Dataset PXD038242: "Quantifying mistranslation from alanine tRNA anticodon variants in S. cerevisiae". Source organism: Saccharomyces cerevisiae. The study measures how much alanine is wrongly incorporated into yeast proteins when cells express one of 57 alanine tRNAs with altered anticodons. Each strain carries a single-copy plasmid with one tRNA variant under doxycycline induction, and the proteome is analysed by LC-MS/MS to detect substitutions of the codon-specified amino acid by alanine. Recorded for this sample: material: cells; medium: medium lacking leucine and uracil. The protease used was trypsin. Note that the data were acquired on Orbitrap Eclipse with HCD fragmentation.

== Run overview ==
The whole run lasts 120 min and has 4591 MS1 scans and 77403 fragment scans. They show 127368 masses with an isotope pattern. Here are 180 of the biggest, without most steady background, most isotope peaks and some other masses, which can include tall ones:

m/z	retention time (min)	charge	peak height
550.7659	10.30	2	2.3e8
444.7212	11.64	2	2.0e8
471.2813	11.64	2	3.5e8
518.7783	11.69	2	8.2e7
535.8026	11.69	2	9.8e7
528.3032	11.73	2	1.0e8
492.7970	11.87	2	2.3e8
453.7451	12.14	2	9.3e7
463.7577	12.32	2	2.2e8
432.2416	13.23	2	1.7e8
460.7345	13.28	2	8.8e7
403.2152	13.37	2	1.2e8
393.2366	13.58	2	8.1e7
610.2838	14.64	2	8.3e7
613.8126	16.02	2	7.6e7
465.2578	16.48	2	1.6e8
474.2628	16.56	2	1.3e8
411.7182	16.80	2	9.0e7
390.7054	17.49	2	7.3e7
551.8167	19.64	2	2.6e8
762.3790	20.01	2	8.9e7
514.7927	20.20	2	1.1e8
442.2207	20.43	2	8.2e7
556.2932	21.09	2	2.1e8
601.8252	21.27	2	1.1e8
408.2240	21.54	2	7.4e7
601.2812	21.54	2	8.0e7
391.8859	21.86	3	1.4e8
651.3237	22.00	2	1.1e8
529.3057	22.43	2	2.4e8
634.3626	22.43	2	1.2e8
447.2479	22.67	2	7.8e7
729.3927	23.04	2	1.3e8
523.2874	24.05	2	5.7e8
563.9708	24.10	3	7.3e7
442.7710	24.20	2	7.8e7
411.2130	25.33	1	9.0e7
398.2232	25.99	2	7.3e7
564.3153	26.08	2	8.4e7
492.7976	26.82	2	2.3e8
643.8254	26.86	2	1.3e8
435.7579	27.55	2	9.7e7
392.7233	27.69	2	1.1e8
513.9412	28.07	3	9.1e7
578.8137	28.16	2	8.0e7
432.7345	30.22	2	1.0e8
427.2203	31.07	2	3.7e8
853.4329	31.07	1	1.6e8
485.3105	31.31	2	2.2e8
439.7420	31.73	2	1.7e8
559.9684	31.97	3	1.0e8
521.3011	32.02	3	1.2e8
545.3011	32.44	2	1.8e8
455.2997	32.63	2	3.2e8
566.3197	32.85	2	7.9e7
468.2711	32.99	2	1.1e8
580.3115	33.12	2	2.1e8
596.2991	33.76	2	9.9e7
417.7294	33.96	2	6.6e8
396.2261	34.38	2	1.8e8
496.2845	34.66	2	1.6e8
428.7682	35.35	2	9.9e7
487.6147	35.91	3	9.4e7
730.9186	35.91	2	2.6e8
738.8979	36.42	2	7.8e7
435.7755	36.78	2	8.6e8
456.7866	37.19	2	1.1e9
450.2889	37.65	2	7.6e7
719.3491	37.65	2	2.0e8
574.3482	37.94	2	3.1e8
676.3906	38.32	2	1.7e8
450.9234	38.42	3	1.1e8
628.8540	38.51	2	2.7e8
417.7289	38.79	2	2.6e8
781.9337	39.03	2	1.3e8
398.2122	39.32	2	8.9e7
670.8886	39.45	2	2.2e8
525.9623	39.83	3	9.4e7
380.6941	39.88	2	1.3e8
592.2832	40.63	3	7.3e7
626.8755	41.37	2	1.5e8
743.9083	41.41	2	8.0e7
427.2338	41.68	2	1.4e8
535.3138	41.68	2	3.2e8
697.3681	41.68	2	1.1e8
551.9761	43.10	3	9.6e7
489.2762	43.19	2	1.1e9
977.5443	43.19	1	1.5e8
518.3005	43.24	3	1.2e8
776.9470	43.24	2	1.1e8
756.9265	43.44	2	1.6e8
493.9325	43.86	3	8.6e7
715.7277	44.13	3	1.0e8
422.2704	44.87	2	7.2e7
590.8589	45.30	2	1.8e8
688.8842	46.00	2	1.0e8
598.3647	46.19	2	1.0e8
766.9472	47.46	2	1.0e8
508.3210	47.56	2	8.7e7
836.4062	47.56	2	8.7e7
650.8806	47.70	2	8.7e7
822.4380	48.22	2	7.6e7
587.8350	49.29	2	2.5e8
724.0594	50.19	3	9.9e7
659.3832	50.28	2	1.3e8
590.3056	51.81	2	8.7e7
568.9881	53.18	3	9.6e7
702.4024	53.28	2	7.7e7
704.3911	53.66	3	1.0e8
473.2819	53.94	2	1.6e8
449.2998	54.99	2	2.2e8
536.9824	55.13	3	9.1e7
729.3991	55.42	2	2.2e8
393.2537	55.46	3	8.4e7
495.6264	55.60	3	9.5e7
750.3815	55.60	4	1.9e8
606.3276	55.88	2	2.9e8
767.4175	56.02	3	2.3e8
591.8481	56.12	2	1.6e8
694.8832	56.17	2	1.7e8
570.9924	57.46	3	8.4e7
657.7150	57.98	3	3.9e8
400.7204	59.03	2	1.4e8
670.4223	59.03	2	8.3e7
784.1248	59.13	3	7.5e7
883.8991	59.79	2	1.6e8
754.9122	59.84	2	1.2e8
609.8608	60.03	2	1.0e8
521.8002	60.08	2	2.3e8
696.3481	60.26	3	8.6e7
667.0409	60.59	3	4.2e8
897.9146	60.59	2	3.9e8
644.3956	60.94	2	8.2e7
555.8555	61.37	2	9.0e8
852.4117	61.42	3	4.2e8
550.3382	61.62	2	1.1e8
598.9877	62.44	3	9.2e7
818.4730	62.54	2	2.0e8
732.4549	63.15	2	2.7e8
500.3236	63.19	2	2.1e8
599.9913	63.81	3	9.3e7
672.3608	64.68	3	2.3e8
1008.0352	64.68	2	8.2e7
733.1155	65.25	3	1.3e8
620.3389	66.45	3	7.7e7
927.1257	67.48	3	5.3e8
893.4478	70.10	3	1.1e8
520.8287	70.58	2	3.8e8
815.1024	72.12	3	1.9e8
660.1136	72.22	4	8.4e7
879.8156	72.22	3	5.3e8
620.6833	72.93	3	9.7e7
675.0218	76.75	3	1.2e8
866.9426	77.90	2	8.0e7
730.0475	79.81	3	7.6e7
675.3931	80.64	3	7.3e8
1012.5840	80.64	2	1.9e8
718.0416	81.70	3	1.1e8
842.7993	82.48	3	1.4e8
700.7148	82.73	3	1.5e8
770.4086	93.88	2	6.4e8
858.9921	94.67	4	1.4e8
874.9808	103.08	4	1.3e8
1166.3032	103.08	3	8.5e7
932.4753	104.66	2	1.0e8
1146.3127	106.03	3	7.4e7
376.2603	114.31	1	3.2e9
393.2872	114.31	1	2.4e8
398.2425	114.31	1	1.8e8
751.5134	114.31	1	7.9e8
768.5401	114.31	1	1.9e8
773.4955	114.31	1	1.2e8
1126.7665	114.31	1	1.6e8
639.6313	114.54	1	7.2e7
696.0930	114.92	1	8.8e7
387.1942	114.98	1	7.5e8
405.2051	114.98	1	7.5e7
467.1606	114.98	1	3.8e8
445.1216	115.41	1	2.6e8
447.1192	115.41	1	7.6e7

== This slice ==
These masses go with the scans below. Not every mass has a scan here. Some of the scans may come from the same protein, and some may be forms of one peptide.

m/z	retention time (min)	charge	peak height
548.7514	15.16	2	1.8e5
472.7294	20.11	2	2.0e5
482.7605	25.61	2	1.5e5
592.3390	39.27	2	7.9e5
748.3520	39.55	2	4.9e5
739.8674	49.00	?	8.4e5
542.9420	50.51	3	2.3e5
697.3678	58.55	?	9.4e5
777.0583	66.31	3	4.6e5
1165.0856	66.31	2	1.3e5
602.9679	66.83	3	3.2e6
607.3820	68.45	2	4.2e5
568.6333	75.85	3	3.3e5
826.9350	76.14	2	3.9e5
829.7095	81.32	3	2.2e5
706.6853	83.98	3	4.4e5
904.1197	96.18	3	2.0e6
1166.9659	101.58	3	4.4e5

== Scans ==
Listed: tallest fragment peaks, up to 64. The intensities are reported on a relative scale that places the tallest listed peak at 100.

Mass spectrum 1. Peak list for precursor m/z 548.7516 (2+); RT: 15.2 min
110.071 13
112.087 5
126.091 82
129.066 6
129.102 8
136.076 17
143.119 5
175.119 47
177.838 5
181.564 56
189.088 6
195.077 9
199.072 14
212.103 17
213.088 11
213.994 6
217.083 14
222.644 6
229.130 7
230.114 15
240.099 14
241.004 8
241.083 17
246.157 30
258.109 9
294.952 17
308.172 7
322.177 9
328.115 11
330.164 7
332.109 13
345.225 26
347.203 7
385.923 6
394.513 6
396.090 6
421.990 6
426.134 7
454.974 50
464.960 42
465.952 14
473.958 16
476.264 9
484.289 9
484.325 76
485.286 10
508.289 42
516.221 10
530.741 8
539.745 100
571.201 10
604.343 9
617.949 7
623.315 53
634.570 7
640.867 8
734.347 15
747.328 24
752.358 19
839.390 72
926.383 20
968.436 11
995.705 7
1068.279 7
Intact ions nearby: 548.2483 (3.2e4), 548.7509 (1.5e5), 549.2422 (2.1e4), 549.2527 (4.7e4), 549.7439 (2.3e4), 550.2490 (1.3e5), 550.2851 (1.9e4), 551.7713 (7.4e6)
Putative peptide: QESEDYVAR (high, 99%)
Protein: Telomere length regulator protein RIF1 (RIF1, P29539)
Annotated peaks: 175.12 y1 +R | 246.16 y2 +A | 345.23 y3 +V | 508.29 y4 +Y | 623.32 y5 +D | 752.36 y6 +E | 839.39 y7 +S | 968.44 y8 +E | 258.11 b2 +QE | 229.13 y2-NH3 | 734.35 y6-H2O | 240.10 b2-H2O | 241.08 b2-NH3 | 328.12 b3-NH3 | 571.20 b5-H2O | 230.11 a2 | 539.75 p-H2O 2+ | 189.09 ES-CO internal | 199.07 ES-H2O internal | 217.08 ES internal | 332.11 SED internal | 112.09 imm R-NH3 | 136.08 imm Y

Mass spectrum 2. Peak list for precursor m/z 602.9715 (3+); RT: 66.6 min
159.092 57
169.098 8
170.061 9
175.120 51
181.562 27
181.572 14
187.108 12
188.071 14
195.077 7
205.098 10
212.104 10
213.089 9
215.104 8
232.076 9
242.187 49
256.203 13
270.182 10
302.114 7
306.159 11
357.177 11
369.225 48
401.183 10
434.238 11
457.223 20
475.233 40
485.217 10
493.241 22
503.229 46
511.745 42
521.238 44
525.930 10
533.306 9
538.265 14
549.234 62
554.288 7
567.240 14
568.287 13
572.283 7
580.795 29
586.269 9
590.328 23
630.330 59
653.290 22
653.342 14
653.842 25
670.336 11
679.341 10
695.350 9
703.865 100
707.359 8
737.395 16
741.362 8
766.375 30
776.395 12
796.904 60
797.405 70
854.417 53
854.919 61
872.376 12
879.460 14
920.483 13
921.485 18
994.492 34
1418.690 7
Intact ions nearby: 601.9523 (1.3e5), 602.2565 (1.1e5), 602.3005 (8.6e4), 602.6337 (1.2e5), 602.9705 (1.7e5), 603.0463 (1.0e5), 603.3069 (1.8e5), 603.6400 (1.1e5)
Putative peptide: VDWFVNNRPEIFDR (high, 99%)
Protein: Uncharacterized protein YMR196W (YMR196W, Q04336)
Annotated peaks: 175.12 y1 +R | 679.34 y5 | 776.40 y6 +P | 580.80 y9 2+ +NNR | 630.33 y10 2+ +V | 703.87 y11 2+ +F | 796.90 y12 2+ +W | 854.42 y13 2+ +D | 215.10 b2 +VD | 401.18 b3 +W | 572.28 y9-NH3 2+ | 695.35 y11-NH3 2+ | 187.11 a2 | 475.23 FVNN internal | 159.09 imm W | 797.41 y12 2+ iso1 | 854.92 y13 2+ iso1

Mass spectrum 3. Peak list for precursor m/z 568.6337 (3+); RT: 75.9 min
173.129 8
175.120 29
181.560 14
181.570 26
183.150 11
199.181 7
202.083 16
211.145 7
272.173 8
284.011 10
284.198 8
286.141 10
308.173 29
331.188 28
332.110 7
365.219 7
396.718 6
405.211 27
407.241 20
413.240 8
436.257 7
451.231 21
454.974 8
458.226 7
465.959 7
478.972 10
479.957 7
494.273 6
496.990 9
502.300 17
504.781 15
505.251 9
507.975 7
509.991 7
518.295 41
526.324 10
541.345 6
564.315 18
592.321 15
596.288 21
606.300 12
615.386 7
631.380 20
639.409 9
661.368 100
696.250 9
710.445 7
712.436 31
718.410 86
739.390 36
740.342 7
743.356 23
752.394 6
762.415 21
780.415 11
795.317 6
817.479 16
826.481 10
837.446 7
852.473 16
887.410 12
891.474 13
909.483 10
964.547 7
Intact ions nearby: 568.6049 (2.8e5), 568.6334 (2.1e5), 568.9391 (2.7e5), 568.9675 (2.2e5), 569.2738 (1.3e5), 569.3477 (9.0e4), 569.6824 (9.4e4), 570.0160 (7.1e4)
Putative peptide: GSPPK[Acetyl]AC[Carbamidomethyl]FVSLITER (high, 98%)
Protein: Mannosyltransferase KTR6 (KTR6, P54070)
Annotated peaks: 175.12 y1 +R | 405.21 y3 +TE | 518.30 y4 +I | 631.38 y5 +L | 718.41 y6 +S | 817.48 y7 +V | 964.55 y8 +F | 780.42 y13 2+ | 740.34 b7 | 887.41 b8 +F | 365.22 PPK[Acetyl] internal | 436.26 PPK[Acetyl]A internal | 596.29 PPK[Acetyl]AC[Carbamidomethyl] internal | 743.36 PPK[Acetyl]AC[Carbamidomethyl]F internal

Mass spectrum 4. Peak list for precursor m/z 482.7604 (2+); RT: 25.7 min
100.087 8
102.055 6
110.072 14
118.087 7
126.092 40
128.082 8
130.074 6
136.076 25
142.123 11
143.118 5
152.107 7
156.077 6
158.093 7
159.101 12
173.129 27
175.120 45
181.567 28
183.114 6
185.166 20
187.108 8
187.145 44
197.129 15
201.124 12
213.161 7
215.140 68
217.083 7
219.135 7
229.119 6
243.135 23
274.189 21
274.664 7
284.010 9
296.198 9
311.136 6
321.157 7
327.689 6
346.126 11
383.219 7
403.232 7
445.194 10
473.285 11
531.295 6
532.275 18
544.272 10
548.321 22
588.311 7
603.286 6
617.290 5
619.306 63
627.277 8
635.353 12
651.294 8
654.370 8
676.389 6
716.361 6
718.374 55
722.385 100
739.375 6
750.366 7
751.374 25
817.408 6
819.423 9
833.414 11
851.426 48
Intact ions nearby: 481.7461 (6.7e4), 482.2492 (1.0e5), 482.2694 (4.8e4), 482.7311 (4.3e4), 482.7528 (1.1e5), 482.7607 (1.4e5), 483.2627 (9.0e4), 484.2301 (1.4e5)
Putative peptide: IESSPIYR (fairly high, 90%)
Protein: Telomere length regulator protein RIF1 (RIF1, P29539)
Annotated peaks: 175.12 y1 +R | 548.32 y4 +PIY | 274.66 y4 2+ | 635.35 y5 +S | 722.39 y6 +S | 851.43 y7 +E | 243.14 b2 +IE | 158.09 y1-NH3 | 321.16 y2-NH3 | 531.30 y4-NH3 | 833.41 y7-H2O | 215.14 a2 | 102.06 imm E | 136.08 imm Y

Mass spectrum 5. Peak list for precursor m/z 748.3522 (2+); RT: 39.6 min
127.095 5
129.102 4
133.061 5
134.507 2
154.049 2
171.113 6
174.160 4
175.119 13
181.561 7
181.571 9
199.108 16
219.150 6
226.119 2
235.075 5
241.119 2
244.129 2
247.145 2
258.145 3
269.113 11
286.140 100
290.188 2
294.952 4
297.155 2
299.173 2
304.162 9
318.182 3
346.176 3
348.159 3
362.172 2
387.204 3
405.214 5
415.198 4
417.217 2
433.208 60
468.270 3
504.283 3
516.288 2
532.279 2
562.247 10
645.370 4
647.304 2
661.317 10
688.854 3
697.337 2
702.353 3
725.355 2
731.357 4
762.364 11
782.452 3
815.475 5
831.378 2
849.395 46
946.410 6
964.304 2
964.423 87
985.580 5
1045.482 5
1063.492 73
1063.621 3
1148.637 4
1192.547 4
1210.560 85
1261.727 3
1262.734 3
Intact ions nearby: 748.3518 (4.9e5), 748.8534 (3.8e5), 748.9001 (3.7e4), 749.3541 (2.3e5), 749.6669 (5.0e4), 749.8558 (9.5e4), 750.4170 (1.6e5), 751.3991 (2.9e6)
Putative peptide: DK[Acetyl]FVDSTVEEER (high, 98%)
Protein: Uncharacterized protein YMR196W (YMR196W, Q04336)
Annotated peaks: 175.12 y1 +R | 304.16 y2 +E | 562.25 y4 +EE | 661.32 y5 +V | 762.36 y6 +T | 849.40 y7 +S | 964.42 y8 +D | 1210.56 y10 +FV | 286.14 b2 +DK[Acetyl] | 433.21 b3 +F | 532.28 b4 +V | 647.30 b5 +D | 1063.49 b9 | 1192.55 b10 +E | 831.38 y7-H2O | 946.41 y8-H2O | 269.11 b2-NH3 | 415.20 b3-H2O | 1045.48 b9-H2O | 258.15 a2 | 405.21 a3 | 504.28 a4 | 219.15 FV-CO internal | 247.15 FV internal | 290.19 K[Acetyl]F-CO internal | 318.18 K[Acetyl]F internal | 362.17 FVD internal

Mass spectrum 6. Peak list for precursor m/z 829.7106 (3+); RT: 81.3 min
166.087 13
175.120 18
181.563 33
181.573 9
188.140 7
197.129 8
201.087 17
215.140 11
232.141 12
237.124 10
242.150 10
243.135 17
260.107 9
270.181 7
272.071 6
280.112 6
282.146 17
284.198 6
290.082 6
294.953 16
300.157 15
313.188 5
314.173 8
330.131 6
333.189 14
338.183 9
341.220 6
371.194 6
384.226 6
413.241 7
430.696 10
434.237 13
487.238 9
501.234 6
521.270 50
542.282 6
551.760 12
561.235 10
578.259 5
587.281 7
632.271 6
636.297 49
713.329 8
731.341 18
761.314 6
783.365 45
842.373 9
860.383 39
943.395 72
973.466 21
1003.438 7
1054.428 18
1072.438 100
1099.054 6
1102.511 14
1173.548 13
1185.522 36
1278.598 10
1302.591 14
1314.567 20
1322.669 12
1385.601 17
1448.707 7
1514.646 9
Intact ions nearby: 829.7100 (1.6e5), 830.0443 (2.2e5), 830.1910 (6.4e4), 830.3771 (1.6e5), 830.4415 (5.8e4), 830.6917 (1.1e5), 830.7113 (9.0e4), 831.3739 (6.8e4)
Putative peptide: VC[Carbamidomethyl]TAEK[Acetyl]ELEAEIEC[Carbamidomethyl]FDSTTGR (high, 99%)
Protein: Exosome complex component RRP40 (RRP40, Q08285)
Annotated peaks: 175.12 y1 +R | 232.14 y2 +G | 333.19 y3 +T | 434.24 y4 +T | 521.27 y5 +S | 636.30 y6 +D | 783.37 y7 +F | 943.40 y8 +C[Carbamidomethyl] | 1072.44 y9 +E | 1185.52 y10 +I | 1314.57 y11 +E | 1385.60 y12 +A | 1514.65 y13 +E | 260.11 b2 +VC[Carbamidomethyl] | 561.24 b5 +TAE | 731.34 b6 +K[Acetyl] | 860.38 b7 +E | 430.70 b7 2+ | 973.47 b8 +L | 487.24 b8 2+ | 1102.51 b9 +E | 551.76 b9 2+ | 1173.55 b10 +A | 587.28 b10 2+ | 1302.59 b11 +E | 1054.43 y9-H2O | 713.33 b6-H2O | 842.37 b7-H2O | 201.09 AE internal | 215.14 EL-CO internal | 243.14 EL internal | 272.07 EC[Carbamidomethyl]-H2O internal | 282.15 EK[Acetyl]-H2O internal | 290.08 EC[Carbamidomethyl] internal | 300.16 EK[Acetyl] internal | 314.17 LEA internal | 330.13 EAE internal | 371.19 AEK[Acetyl] internal | 413.24 K[Acetyl]EL internal | 542.28 EK[Acetyl]EL internal

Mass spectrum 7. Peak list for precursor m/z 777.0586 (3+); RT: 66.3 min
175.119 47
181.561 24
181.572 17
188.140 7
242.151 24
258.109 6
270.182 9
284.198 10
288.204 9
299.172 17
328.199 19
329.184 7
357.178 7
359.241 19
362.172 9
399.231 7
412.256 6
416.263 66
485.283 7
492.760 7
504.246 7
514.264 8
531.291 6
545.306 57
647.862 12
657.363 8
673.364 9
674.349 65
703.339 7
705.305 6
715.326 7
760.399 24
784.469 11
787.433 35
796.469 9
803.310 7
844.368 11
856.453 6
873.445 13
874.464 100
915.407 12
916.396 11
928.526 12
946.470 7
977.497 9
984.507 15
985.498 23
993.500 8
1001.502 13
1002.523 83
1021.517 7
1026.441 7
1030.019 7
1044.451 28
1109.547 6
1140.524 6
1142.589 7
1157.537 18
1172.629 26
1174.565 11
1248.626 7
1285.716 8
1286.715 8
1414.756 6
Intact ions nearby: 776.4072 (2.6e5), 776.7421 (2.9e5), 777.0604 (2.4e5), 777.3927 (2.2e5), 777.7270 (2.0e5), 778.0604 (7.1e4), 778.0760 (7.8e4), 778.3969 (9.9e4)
Putative peptide: IQSEQEEAELK[Acetyl]QSLEGEAIR (high, 99%)
Protein: Mannosyltransferase KTR6 (KTR6, P54070)
Annotated peaks: 175.12 y1 +R | 288.20 y2 +I | 359.24 y3 +A | 545.31 y5 +GE | 674.35 y6 +E | 787.43 y7 +L | 874.46 y8 +S | 1002.52 y9 +Q | 1172.63 y10 +K[Acetyl] | 1285.72 y11 +L | 1414.76 y12 +E | 242.15 b2 +IQ | 329.18 b3 +S | 715.33 b6 +EQE | 844.37 b7 +E | 915.41 b8 +A | 1044.45 b9 +E | 1157.54 b10 +L | 856.45 y8-H2O | 984.51 y9-H2O | 985.50 y9-NH3 | 492.76 y9-H2O 2+ | 1026.44 b9-H2O | 258.11 EQ internal | 284.20 LK[Acetyl] internal | 299.17 K[Acetyl]Q internal | 412.26 LK[Acetyl]Q internal | 1286.72 y11 iso1

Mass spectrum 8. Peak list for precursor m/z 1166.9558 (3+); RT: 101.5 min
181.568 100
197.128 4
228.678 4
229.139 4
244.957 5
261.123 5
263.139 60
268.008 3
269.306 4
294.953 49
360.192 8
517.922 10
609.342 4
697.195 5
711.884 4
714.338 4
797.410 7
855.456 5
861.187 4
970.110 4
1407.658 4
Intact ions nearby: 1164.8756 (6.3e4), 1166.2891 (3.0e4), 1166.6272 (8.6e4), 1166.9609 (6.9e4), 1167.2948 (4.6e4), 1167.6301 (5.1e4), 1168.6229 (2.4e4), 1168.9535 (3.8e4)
Putative peptide: no peptide assigned

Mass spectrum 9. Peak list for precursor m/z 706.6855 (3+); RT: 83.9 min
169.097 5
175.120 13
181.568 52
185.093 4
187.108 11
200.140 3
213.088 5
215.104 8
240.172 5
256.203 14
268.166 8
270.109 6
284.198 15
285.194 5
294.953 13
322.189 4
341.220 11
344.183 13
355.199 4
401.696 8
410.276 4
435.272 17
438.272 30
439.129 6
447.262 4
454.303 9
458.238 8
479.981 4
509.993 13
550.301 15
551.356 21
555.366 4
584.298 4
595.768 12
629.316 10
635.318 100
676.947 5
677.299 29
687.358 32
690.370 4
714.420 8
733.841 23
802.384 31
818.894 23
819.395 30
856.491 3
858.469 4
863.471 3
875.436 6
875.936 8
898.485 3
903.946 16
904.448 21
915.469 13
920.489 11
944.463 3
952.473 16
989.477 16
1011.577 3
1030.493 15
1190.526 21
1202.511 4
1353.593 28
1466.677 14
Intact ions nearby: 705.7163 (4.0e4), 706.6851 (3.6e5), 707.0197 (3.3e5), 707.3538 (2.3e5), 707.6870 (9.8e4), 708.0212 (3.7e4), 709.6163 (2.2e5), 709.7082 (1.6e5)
Putative peptide: VDPGIK[Acetyl]LYC[Carbamidomethyl]DIDHDLFR (high, 99%)
Protein: Mannosyltransferase KTR6 (KTR6, P54070)
Annotated peaks: 175.12 y1 +R | 322.19 y2 +F | 435.27 y3 +L | 550.30 y4 +D | 687.36 y5 +H | 344.18 y5 2+ | 802.38 y6 +D | 401.70 y6 2+ | 915.47 y7 +I | 458.24 y7 2+ | 1030.49 y8 +D | 1190.53 y9 +C[Carbamidomethyl] | 595.77 y9 2+ | 1353.59 y10 +Y | 677.30 y10 2+ | 1466.68 y11 +L | 733.84 y11 2+ | 818.89 y12 2+ +K[Acetyl] | 875.44 y13 2+ +I | 903.95 y14 2+ +G | 952.47 y15 2+ +P | 635.32 y15 3+ | 215.10 b2 +VD | 187.11 a2 | 185.09 DP-CO internal | 213.09 DP internal | 256.20 IK[Acetyl]-CO internal | 268.17 PGI internal | 270.11 DPG internal | 284.20 IK[Acetyl] internal | 341.22 GIK[Acetyl] internal | 438.27 PGIK[Acetyl] internal | 439.13 YC[Carbamidomethyl]D internal | 447.26 K[Acetyl]LY internal | 454.30 GIK[Acetyl]L internal | 551.36 PGIK[Acetyl]L internal | 714.42 PGIK[Acetyl]LY internal | 819.40 y12 2+ iso1 | 875.94 y13 2+ iso1 | 904.45 y14 2+ iso1

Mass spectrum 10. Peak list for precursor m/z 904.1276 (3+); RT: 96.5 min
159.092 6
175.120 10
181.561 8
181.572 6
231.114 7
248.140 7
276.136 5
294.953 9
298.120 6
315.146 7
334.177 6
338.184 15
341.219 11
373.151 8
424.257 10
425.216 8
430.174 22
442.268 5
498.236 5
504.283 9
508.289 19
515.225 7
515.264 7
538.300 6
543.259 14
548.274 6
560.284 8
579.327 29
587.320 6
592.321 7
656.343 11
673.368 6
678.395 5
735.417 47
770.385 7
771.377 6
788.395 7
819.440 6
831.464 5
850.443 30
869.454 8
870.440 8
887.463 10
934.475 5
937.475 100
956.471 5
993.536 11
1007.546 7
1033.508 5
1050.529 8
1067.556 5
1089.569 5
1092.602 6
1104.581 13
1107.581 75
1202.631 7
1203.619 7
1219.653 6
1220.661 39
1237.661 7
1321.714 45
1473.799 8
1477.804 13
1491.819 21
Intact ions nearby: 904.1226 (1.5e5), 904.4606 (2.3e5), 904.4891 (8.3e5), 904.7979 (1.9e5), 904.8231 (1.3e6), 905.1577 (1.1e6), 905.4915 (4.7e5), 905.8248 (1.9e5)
Putative peptide: K[Acetyl]DTEGK[Acetyl]NVFEGGFLGLDNIGVFNR (low, 40%)
Protein: Uncharacterized protein YMR196W (YMR196W, Q04336), if the peptide is right
Annotated peaks: 175.12 y1 +R | 592.32 y5 | 934.48 y8 +DNI | 1104.58 y10 +GL | 956.47 b8

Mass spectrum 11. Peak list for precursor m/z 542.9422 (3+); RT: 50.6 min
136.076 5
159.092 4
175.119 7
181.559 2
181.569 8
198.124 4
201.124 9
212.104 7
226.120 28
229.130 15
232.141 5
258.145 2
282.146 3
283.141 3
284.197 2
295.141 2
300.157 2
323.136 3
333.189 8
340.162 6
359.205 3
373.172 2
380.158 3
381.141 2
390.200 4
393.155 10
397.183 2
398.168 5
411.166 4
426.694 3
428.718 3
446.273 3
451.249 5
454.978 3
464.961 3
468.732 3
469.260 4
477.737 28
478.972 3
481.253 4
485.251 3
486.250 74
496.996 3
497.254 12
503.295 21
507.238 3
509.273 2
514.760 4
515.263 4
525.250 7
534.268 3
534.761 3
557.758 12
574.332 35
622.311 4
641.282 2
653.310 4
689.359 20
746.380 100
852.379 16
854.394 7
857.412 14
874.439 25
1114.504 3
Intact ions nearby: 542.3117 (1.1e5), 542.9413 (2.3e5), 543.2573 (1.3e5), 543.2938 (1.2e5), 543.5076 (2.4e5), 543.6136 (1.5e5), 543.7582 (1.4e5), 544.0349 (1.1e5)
Putative peptide: no reliable match

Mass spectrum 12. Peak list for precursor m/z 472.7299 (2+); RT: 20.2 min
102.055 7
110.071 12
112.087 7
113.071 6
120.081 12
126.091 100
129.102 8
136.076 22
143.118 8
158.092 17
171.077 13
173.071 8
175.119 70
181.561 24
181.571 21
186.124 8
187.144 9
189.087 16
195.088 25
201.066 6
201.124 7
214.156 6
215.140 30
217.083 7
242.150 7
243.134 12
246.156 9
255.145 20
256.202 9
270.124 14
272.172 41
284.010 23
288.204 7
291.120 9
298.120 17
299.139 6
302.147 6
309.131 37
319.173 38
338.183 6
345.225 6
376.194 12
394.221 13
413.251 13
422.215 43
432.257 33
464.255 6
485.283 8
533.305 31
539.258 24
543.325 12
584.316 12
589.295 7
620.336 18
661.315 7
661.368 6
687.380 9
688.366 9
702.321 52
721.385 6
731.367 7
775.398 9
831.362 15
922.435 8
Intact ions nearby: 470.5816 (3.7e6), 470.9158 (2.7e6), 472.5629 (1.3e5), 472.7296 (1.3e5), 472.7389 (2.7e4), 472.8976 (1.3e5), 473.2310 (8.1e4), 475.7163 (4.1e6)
Putative peptide: LEYYSNR (high, 99%)
Protein: Telomere length regulator protein RIF1 (RIF1, P29539)
Annotated peaks: 175.12 y1 +R | 376.19 y3 +SN | 539.26 y4 +Y | 702.32 y5 +Y | 831.36 y6 +E | 243.13 b2 +LE | 158.09 y1-NH3 | 215.14 a2 | 102.06 imm E | 112.09 imm R-NH3 | 136.08 imm Y

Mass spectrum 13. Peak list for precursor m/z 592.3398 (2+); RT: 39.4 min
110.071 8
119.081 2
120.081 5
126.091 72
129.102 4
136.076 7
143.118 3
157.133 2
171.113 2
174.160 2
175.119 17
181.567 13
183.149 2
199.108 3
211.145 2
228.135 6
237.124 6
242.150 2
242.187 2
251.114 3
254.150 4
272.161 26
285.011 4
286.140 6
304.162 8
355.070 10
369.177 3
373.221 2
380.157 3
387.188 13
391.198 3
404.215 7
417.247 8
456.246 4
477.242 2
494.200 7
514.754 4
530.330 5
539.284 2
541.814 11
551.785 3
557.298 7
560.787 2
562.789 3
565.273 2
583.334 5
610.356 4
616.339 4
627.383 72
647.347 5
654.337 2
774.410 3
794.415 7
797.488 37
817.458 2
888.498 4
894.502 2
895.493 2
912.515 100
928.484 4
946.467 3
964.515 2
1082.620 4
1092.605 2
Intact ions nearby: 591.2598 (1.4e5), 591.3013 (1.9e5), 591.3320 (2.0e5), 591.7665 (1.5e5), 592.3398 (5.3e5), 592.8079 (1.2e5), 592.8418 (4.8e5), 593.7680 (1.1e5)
Putative peptide: TK[Acetyl]DK[Acetyl]PLLER (fairly high, 90%)
Protein: Uncharacterized protein YMR196W (YMR196W, Q04336)
Annotated peaks: 175.12 y1 +R | 304.16 y2 +E | 417.25 y3 +L | 530.33 y4 +L | 627.38 y5 +P | 797.49 y6 +K[Acetyl] | 912.52 y7 +D | 1082.62 y8 +K[Acetyl] | 541.81 y8 2+ | 272.16 b2 +TK[Acetyl] | 387.19 b3 +D | 557.30 b4 +K[Acetyl] | 610.36 y5-NH3 | 894.50 y7-H2O | 895.49 y7-NH3 | 254.15 b2-H2O | 369.18 b3-H2O | 539.28 b4-H2O | 583.33 p-H2O 2+ | 183.15 PL-CO internal | 211.15 PL internal | 286.14 K[Acetyl]D internal | 456.25 K[Acetyl]DK[Acetyl] internal | 126.09 imm K(ac)-NH3 | 143.12 imm K(ac)

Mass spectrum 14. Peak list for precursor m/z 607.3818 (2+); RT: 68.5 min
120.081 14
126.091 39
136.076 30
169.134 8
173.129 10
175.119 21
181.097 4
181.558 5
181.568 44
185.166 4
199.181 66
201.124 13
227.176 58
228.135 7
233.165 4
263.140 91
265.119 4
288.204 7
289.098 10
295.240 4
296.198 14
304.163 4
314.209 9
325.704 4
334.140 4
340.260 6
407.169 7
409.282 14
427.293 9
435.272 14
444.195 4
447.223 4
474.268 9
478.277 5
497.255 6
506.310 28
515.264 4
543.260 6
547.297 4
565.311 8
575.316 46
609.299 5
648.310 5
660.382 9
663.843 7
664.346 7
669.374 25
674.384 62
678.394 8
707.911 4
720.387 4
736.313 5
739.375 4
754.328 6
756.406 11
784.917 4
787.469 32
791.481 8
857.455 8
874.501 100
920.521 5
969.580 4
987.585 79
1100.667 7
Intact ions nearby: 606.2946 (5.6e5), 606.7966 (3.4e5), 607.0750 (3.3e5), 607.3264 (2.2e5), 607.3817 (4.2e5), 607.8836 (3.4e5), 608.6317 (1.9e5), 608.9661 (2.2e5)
Putative peptide: LLLSLVTK[Acetyl]ER (high, 99%)
Protein: Uncharacterized protein YMR196W (YMR196W, Q04336)
Annotated peaks: 175.12 y1 +R | 304.16 y2 +E | 474.27 y3 +K[Acetyl] | 575.32 y4 +T | 674.38 y5 +V | 787.47 y6 +L | 874.50 y7 +S | 987.59 y8 +L | 1100.67 y9 +L | 227.18 b2 +LL | 340.26 b3 +L | 427.29 b4 +S | 969.58 y8-H2O | 409.28 b4-H2O | 199.18 a2 | 173.13 LS-CO internal | 201.12 LS internal | 296.20 LLS-H2O internal | 314.21 LLS internal | 126.09 imm K(ac)-NH3
Apparently also in the isolation window: LNIHSIIEPGHDLQTSYAFIR, 4+, precursor 606.83. Ions: 228.14 b2 | 288.20 y2 | 435.27 y3 | 478.28 b4 | 506.31 y4 | 565.31 b5 | 669.37 y5 | 678.39 b6 | 756.41 y6 | 791.48 b7 | 857.46 y7 | 920.52 b8

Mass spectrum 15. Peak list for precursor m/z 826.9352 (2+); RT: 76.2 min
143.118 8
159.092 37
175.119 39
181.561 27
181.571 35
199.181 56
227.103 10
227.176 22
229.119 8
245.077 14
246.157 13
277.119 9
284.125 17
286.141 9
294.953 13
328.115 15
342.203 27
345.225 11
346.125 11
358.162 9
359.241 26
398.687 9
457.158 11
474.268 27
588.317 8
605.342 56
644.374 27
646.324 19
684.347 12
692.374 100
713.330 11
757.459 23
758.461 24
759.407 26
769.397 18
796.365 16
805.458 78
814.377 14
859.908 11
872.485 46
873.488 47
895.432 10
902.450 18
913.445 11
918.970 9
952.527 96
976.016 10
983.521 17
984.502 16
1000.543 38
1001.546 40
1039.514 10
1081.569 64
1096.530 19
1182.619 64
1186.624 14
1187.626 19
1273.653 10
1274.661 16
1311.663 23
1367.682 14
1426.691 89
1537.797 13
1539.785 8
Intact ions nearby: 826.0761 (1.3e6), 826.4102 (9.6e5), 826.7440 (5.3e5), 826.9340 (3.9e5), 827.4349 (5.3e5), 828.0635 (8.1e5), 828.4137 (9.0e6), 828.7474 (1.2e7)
Putative peptide: LLDETEFLSPYGIR (high, 99%)
Protein: Uncharacterized protein YMR196W (YMR196W, Q04336)
Annotated peaks: 175.12 y1 +R | 345.23 y3 +GI | 605.34 y5 +PY | 692.37 y6 +S | 805.46 y7 +L | 952.53 y8 +F | 1081.57 y9 +E | 1182.62 y10 +T | 1311.66 y11 +E | 1426.69 y12 +D | 1539.79 y13 +L | 227.18 b2 +LL | 342.20 b3 +D | 588.32 y5-NH3 | 199.18 a2 | 229.12 LD internal | 245.08 DE internal | 277.12 EF internal | 328.12 DET-H2O internal | 346.13 DET internal | 358.16 LDE internal

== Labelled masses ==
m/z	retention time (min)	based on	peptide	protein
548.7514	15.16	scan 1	QESEDYVAR	RIF1
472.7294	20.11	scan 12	LEYYSNR	RIF1
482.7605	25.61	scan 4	IESSPIYR	RIF1
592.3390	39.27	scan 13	TK[Acetyl]DK[Acetyl]PLLER	YMR196W
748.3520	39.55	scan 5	DK[Acetyl]FVDSTVEEER	YMR196W
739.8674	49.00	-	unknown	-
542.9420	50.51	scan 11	unknown	-
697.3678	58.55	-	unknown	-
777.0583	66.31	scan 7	IQSEQEEAELK[Acetyl]QSLEGEAIR	KTR6
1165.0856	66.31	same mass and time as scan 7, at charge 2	IQSEQEEAELK[Acetyl]QSLEGEAIR	KTR6
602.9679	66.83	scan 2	VDWFVNNRPEIFDR	YMR196W
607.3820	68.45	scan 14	LLLSLVTK[Acetyl]ER	YMR196W
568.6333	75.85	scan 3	GSPPK[Acetyl]AC[Carbamidomethyl]FVSLITER	KTR6
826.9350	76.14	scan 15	LLDETEFLSPYGIR	YMR196W
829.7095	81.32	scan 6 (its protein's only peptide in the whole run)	VC[Carbamidomethyl]TAEK[Acetyl]ELEAEIEC[Carbamidomethyl]FDSTTGR	RRP40 (rests on one peptide)
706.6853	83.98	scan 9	VDPGIK[Acetyl]LYC[Carbamidomethyl]DIDHDLFR	KTR6
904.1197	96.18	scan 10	K[Acetyl]DTEGK[Acetyl]NVFEGGFLGLDNIGVFNR (only a guess)	YMR196W, if the peptide is right
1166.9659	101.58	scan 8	unknown	-

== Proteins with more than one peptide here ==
- Scans 1, 4 and 12: 3 peptides of Telomere length regulator protein RIF1 (RIF1, P29539). These scans cover residues 122-129, 226-234 and 1905-1911 of its 1916 residues.
- Scans 2, 5, 13, 14 and 15: 5 peptides of Uncharacterized protein YMR196W (YMR196W, Q04336). These scans cover residues 6-17, 235-243, 728-741, 755-764 and 772-785 of its 1088 residues. Scan 10 may belong here too.
- Scans 3, 7 and 9: 3 peptides of Mannosyltransferase KTR6 (KTR6, P54070). These scans cover residues 62-81, 114-128 and 251-267 of its 446 residues.